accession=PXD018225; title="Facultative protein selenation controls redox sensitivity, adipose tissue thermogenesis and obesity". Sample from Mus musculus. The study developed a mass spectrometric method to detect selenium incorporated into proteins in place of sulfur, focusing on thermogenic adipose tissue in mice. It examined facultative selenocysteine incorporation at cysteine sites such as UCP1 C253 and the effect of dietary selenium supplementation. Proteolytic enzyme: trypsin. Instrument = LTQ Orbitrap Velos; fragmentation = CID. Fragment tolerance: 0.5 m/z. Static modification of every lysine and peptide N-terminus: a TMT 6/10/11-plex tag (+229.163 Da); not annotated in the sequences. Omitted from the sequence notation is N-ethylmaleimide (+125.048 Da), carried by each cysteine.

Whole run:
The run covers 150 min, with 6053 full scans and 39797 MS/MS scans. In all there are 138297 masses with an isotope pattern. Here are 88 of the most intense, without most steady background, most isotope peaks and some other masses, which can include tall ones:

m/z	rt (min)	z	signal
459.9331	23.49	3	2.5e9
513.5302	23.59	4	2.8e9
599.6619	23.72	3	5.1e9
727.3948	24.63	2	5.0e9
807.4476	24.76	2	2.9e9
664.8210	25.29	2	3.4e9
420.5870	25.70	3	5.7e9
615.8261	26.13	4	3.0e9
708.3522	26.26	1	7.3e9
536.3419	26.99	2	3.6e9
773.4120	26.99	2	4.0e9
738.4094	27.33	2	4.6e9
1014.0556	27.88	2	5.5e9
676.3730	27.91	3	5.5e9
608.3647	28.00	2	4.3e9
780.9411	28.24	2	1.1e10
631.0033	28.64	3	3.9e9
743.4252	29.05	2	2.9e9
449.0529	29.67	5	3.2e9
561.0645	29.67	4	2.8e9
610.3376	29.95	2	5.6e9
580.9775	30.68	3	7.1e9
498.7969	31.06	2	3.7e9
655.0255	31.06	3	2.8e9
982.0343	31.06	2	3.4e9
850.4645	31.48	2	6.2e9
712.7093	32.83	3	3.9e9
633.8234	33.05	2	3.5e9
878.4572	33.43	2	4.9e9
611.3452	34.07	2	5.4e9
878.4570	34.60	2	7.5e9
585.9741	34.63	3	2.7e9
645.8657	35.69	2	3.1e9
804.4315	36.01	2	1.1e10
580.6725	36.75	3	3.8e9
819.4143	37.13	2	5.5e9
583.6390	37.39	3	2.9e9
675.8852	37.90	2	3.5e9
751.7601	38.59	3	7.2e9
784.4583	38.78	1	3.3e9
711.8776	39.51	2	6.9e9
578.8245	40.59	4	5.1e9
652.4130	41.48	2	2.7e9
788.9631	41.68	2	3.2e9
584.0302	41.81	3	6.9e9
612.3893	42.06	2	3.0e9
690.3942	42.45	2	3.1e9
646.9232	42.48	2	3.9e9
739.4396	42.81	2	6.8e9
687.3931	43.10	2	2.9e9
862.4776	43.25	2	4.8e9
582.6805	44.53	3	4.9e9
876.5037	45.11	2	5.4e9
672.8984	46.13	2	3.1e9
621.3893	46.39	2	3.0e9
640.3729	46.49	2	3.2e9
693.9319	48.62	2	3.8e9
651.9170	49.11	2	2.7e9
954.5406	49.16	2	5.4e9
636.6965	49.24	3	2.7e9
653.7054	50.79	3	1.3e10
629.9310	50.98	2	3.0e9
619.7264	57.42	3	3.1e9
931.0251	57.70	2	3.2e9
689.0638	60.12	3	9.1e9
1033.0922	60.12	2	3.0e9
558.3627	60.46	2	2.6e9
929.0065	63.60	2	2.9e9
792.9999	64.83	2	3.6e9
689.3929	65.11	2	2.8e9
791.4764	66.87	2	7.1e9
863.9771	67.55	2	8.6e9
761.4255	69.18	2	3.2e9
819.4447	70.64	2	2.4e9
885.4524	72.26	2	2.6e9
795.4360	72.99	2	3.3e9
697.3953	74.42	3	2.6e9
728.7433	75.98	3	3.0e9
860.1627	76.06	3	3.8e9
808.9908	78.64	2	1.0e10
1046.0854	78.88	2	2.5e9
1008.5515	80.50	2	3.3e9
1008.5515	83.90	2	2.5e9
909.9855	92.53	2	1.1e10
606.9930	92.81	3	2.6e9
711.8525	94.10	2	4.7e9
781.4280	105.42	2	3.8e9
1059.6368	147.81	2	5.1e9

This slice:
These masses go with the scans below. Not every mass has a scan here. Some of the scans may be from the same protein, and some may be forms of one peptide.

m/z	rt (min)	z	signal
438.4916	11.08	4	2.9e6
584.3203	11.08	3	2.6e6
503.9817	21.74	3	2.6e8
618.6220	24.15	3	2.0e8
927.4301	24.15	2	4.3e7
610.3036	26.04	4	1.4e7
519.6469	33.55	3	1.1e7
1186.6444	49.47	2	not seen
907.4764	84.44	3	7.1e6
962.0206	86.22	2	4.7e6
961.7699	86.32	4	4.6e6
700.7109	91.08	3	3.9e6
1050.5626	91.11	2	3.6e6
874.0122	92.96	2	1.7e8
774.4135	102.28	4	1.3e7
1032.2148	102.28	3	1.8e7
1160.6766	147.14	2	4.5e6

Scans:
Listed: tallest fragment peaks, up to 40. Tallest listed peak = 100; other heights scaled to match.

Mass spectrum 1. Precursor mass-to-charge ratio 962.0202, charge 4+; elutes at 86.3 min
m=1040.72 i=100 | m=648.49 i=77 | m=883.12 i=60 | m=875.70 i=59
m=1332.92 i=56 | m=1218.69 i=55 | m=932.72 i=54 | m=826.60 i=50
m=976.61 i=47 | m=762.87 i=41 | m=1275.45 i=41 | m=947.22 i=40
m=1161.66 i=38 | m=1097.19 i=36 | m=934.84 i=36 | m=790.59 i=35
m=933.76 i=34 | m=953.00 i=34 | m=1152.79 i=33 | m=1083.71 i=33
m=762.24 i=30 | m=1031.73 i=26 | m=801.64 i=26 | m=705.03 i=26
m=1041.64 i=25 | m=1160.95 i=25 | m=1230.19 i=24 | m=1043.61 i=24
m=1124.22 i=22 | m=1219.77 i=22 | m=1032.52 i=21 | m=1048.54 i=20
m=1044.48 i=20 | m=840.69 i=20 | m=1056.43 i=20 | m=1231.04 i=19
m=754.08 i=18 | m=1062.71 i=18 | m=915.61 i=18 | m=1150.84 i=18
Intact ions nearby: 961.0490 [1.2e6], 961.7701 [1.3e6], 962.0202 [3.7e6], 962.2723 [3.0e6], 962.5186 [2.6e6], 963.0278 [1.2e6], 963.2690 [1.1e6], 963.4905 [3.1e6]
Possible peptides:
#1 SGLSQVNQHDIDQLQSDAVNAFGESLQKK as its M+1 isotope 90%
Annotation:
ion	m/z
y10 2+	790.59
y12 2+	875.70
y14 2+	976.61
y15 2+	1040.72
y16 2+	1097.19
y17 2+	1160.95
y18 2+	1218.69
y19 2+	1275.45
y20 2+	1332.92
y21 3+	934.84
b6	801.64
b7	915.61
b8	1043.61
b10 2+	648.49
b11 2+	705.03
b13 2+	826.60
b14 2+	883.12
b15 2+	947.22
b18 2+	1083.71
y15-H2O 2+	1031.73
b19-H2O 2+	1124.22
b8 iso1	1044.48

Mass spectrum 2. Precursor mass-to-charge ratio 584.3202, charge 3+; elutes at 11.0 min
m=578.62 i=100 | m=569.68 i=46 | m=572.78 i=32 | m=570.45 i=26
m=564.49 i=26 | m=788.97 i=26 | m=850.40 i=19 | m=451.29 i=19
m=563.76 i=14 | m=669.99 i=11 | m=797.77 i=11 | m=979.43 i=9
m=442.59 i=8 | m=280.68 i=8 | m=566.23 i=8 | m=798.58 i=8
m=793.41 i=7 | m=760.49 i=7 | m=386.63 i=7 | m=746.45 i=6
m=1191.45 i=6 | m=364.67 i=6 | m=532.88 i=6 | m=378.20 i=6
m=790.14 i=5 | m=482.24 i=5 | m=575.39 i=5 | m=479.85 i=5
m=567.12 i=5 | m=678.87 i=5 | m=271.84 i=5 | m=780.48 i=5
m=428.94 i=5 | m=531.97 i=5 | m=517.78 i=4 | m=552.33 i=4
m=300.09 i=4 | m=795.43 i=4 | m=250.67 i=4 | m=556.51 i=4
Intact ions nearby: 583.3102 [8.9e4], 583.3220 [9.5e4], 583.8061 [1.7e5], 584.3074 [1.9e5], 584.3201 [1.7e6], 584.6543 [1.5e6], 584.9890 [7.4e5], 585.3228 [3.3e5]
Possible peptides:
#1 RRTEEGPTLSYGR 99%
Annotation:
ion	m/z
y4	482.24
y7	793.41
y8	850.40
y9	979.43
b2 2+	271.84
b5 2+	451.29
b6 2+	479.85
b10 2+	678.87
b11 2+	760.49
b12 2+	788.97
y3-NH3	378.20
b8-H2O 2+	569.68
b10-H2O 2+	669.99

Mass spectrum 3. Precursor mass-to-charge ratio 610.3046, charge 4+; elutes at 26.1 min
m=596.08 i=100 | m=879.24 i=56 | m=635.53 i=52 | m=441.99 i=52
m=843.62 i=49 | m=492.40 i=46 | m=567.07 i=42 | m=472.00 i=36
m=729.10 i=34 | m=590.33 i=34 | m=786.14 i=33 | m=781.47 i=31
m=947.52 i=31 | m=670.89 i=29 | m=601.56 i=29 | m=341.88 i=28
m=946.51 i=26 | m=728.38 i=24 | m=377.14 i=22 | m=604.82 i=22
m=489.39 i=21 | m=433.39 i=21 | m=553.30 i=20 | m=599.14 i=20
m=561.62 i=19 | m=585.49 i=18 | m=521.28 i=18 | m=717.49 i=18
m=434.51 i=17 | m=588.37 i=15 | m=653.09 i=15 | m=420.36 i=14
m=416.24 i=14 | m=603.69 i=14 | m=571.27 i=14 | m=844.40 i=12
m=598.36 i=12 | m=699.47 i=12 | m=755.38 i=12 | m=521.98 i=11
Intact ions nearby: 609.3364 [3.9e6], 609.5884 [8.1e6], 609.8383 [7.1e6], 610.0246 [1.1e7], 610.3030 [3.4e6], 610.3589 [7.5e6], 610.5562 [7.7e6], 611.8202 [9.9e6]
Possible peptides:
#1 AN[Deamidated]HEADDWCVPSREPK 95%
Annotation:
ion	m/z
y6 2+	472.00
y7 2+	521.28
y8 2+	635.53
y9 2+	728.38
y10 2+	786.14
y11 2+	843.62
y12 2+	879.24
b2	416.24
b3	553.30
b4 2+	341.88
b5 2+	377.14
b7 2+	492.40
b8 2+	585.49
b9 2+	699.47

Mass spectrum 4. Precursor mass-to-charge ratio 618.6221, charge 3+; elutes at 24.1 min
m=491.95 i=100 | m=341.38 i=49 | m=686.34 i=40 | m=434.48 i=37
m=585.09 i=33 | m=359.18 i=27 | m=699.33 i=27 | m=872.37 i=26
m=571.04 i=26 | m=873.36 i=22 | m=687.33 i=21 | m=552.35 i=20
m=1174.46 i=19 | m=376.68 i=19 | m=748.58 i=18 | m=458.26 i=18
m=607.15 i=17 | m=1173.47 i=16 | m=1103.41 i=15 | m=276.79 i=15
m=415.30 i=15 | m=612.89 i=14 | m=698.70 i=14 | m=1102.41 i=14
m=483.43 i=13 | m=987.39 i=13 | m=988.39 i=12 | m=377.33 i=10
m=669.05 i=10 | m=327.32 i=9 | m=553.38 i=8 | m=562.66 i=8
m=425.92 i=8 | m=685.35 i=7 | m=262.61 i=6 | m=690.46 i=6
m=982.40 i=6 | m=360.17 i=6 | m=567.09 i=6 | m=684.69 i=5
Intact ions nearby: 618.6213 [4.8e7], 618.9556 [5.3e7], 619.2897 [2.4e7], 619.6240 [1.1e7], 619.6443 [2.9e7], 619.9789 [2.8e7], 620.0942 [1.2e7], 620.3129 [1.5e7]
Relative to scan 3, this peptide measures about 584.34 Da lighter. Recurring here: scan 3's b5 2+, b7 2+ and b8 2+.
Possible peptides:
#1 ANHEADDWCVPSR 99%
Annotation:
ion	m/z
y3	359.18
y4	458.26
y5	686.34
y6	872.37
y7	987.39
y8	1102.41
y9	1173.47
b2	415.30
b3	552.35
b3 2+	276.79
b4 2+	341.38
b5 2+	376.68
b6 2+	434.48
b7	982.40
b7 2+	491.95
b8 2+	585.09
b9 2+	698.70
b10 2+	748.58
precursor-H2O 3+	612.89
y3 iso1	360.17
b3 iso1	553.38
y5 iso1	687.33

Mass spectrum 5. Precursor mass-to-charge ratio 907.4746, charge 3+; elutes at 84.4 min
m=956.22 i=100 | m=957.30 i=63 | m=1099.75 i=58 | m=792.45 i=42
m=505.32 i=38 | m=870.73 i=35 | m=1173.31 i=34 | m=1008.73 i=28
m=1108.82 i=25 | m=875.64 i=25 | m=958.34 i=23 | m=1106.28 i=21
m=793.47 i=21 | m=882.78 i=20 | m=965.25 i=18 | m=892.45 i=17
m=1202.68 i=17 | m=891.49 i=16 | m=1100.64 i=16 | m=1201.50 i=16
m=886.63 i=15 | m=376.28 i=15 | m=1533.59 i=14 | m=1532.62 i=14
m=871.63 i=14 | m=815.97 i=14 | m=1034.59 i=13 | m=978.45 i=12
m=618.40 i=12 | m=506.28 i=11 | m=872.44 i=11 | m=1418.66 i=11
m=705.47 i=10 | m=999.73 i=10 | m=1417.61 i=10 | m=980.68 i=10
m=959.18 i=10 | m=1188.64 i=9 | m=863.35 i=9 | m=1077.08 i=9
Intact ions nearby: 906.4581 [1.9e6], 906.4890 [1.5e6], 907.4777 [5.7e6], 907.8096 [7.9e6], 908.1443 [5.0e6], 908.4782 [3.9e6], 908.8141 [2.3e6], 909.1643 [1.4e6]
Possible peptides:
#1 QDLQNEPFSEDPLSVSSLEK 99%
Annotation:
ion	m/z
y1	376.28
y2	505.32
y3	618.40
y4	705.47
y5	792.45
y6	891.49
y7	978.45
y9	1188.64
y14 2+	882.78
b8	1201.50
b10	1417.61
b11	1532.62
b15 2+	965.25
b16 2+	1008.73
b18 2+	1108.82
b19 2+	1173.31
b15-H2O 2+	956.22
b16-H2O 2+	999.73
b18-H2O 2+	1099.75
b13-H2O 2+ or b13-NH3 2+	863.35
y2 iso1	506.28
y5 iso1	793.47
b10 iso1	1418.66
b11 iso1	1533.59

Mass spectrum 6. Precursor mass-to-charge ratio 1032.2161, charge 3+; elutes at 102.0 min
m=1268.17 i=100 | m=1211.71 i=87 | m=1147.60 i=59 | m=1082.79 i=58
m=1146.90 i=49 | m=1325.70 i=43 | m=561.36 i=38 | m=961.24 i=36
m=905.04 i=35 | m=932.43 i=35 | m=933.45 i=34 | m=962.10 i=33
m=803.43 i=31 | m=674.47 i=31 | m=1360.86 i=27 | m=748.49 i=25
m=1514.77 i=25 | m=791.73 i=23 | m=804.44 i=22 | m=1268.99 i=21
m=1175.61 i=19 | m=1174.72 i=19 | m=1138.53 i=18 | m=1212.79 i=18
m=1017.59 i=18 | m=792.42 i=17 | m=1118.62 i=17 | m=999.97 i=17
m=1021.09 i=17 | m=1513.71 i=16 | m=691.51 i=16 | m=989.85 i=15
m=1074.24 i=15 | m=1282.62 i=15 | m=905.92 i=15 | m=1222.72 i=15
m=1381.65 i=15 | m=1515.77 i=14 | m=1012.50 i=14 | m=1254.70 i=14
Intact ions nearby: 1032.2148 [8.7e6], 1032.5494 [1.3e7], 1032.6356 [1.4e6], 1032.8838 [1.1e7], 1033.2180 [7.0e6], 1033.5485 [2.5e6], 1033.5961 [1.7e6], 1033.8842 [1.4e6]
Possible peptides:
#1 RLCDLYYVNSPELELEELNAK 90%
Annotation:
ion	m/z
y3	561.36
y4	674.47
y5	803.43
y6	932.43
y8	1174.72
y11	1513.71
b6	1118.62
b10 2+	791.73
b13 2+	961.24
b16 2+	1146.90
y18-H2O 2+	1175.61
y12-NH3 2+ or y12-H2O 2+	792.42

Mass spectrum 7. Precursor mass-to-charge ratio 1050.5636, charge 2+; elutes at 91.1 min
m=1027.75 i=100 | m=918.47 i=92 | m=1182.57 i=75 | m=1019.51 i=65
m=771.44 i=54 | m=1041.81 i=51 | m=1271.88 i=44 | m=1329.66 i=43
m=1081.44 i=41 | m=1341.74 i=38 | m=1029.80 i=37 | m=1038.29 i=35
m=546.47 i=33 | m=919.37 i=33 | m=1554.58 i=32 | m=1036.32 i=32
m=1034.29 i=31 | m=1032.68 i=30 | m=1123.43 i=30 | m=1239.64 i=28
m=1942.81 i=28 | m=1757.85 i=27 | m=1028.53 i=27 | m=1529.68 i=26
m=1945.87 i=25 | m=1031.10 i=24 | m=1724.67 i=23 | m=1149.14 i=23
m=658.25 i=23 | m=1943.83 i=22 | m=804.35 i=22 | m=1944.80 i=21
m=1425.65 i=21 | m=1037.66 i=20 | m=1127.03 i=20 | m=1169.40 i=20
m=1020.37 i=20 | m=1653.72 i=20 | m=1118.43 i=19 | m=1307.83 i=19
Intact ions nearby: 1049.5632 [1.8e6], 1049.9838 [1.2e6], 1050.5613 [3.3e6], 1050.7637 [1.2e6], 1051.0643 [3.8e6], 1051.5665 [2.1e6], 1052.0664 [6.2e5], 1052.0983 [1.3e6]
Possible peptides:
#1 LCSLFYTNEEVAK 99%
Annotation:
ion	m/z
y3	546.47
y5	804.35
y7	1019.51
y8	1182.57
y9	1329.66
y11	1529.68
y12	1757.85
b3	658.25
b4	771.44
b6	1081.44
b9	1425.65
b10	1554.58
b11	1653.72
b12	1724.67
y6 or b5	918.47
precursor-H2O 2+	1041.81
y7 iso1	1020.37

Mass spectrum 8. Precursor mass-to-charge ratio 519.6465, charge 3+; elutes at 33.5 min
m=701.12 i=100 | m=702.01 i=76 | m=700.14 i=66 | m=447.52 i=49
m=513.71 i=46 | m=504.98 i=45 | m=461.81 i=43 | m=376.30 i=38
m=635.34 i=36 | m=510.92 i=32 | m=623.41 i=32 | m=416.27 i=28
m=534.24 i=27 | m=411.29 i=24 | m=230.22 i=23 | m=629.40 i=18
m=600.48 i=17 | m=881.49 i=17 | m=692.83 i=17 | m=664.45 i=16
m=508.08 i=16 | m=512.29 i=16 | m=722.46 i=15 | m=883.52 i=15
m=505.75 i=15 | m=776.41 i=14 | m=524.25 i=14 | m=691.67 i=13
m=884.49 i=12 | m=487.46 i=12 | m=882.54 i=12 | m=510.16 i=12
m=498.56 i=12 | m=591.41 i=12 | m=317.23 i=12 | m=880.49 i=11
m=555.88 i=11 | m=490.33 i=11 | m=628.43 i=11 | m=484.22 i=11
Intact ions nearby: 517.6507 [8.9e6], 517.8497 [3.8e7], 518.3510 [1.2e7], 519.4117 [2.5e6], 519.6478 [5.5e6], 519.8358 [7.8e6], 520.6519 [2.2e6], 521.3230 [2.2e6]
Possible peptides:
#1 IRFFETSAK 98%
Annotation:
ion	m/z
y1	376.30
y2	447.52
y3	534.24
y4	635.34
b5 2+	461.81
b6 2+	512.29
b7 2+	555.88
b8 2+	591.41
b3-H2O	628.43
b3-NH3	629.40
precursor-H2O 3+	513.71

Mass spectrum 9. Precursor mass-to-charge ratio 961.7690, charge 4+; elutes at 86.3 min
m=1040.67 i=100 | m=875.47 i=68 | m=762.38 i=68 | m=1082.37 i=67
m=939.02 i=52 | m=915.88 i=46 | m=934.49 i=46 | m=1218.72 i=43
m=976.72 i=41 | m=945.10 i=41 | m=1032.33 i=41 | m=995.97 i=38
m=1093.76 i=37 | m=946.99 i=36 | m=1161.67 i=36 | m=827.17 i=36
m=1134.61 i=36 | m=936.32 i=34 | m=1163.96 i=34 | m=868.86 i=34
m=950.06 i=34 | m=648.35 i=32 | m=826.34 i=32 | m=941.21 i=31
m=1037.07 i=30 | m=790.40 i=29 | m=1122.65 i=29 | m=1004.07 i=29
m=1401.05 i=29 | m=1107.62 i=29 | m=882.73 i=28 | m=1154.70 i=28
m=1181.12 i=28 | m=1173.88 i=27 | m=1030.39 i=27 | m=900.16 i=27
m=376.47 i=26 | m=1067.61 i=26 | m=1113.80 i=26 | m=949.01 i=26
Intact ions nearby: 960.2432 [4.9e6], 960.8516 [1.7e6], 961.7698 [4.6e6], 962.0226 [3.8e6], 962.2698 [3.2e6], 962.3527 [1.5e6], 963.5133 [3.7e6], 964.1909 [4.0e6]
Possible peptides:
#1 SGLSQVNQHDIDQLQSDAVNAFGESLQKK 90%
Annotation:
ion	m/z
y1	376.47
y10 2+	790.40
y12 2+	875.47
y14 2+	976.72
y15 2+	1040.67
y18 2+	1218.72
y21 2+	1401.05
b10 2+	648.35
b12 2+	762.38
b13 2+	826.34
b15 2+	946.99
b20-H2O 2+	1181.12

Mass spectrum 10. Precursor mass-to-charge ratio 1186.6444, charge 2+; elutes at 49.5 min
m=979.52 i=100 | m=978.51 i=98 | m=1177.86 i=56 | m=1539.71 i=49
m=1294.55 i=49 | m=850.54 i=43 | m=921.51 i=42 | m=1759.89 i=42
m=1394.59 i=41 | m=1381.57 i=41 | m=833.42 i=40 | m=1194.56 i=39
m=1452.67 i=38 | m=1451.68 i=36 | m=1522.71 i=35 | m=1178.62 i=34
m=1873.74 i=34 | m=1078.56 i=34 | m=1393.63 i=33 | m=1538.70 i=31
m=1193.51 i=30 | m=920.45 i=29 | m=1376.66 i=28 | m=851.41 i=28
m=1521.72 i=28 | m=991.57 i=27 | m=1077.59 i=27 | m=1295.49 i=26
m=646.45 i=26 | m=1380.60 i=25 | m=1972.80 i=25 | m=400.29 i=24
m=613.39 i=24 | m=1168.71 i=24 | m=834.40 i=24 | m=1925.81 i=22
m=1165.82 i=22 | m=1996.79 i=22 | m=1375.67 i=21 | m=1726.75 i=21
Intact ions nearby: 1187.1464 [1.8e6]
Possible peptides:
#1 AVVNGYSASDTVGAGFAQAK as its M+1 isotope 99%
Annotation:
ion	m/z
y4	646.45
y6	850.54
y7	921.51
y8	978.51
y9	1077.59
y10	1178.62
y12	1380.60
y13	1451.68
y14	1538.70
b2	400.29
b4	613.39
b6	833.42
b7	920.45
b8	991.57
b9	1078.56
b10	1193.51
b11	1294.55
b12	1393.63
b14	1521.72
b12-H2O	1375.67
b12-NH3	1376.66
b6 iso1	834.40
b11 iso1	1295.49
y13 iso1	1452.67

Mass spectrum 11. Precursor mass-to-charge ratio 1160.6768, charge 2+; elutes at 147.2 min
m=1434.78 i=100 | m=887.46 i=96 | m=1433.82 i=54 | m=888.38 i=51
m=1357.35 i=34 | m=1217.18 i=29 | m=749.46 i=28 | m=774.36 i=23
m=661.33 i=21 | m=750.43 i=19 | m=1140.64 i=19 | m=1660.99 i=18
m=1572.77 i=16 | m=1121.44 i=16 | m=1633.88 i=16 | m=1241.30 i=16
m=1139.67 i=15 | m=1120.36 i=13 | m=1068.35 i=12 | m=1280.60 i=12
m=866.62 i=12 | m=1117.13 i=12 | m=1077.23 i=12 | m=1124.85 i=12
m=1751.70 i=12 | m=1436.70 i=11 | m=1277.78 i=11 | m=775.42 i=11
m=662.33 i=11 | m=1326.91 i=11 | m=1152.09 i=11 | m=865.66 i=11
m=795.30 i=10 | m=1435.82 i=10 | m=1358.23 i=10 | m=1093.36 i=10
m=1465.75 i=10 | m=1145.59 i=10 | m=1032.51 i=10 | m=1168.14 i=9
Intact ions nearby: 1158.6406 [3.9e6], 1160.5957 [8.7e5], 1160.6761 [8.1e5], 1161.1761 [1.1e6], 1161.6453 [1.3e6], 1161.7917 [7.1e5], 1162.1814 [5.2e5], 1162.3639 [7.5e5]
Possible peptides:
#1 QMGDLLPPTIYIPYLK 90%
Annotation:
ion	m/z
y4	749.46
y10	1433.82
b4	661.33
b5	774.36
b6	887.46
b10-H2O	1277.78
b4 iso1	662.33
b5 iso1	775.42
b6 iso1	888.38

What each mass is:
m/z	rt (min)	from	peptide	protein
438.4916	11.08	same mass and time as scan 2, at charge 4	RRTEEGPTLSYGR	Matr3
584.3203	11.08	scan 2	RRTEEGPTLSYGR	Matr3
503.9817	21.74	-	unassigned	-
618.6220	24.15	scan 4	ANHEADDWCVPSR	Pdk1
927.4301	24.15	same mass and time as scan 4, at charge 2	ANHEADDWCVPSR	Pdk1
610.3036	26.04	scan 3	AN[Deamidated]HEADDWCVPSREPK	Pdk1
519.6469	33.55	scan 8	IRFFETSAK	Rab10 (or a close relative)
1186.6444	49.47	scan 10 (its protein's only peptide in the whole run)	AVVNGYSASDTVGAGFAQAK as its M+1 isotope	Hspa12a (rests on one peptide)
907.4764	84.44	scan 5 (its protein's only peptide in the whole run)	QDLQNEPFSEDPLSVSSLEK	Lmtk2 (rests on one peptide)
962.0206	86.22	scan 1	SGLSQVNQHDIDQLQSDAVNAFGESLQKK as its M+1 isotope	Nup205
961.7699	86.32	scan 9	SGLSQVNQHDIDQLQSDAVNAFGESLQKK	Nup205
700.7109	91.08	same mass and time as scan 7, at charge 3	LCSLFYTNEEVAK	Matr3
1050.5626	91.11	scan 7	LCSLFYTNEEVAK	Matr3
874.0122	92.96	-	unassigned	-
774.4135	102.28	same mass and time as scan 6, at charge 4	RLCDLYYVNSPELELEELNAK	Pdk1
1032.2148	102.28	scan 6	RLCDLYYVNSPELELEELNAK	Pdk1
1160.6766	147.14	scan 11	QMGDLLPPTIYIPYLK	Nup205

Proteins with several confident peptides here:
- Scans 1, 9 and 11: 2 peptides of MKIAA0225 protein (Nup205, Q6ZQG1). These scans cover residues 559-574 and 2005-2033 of its 2067 residues.
- Scans 2 and 7: 2 peptides of Matrin-3 (Matr3, Q8K310). These scans cover residues 148-160 and 804-816 of its 846 residues.
- Scans 3, 4 and 6: 3 peptides of [Pyruvate dehydrogenase (acetyl-transferring)] kinase isozyme 1, mitochondrial (Pdk1, Q8BFP9). These scans cover residues 236-256 and 411-426 of its 434 residues.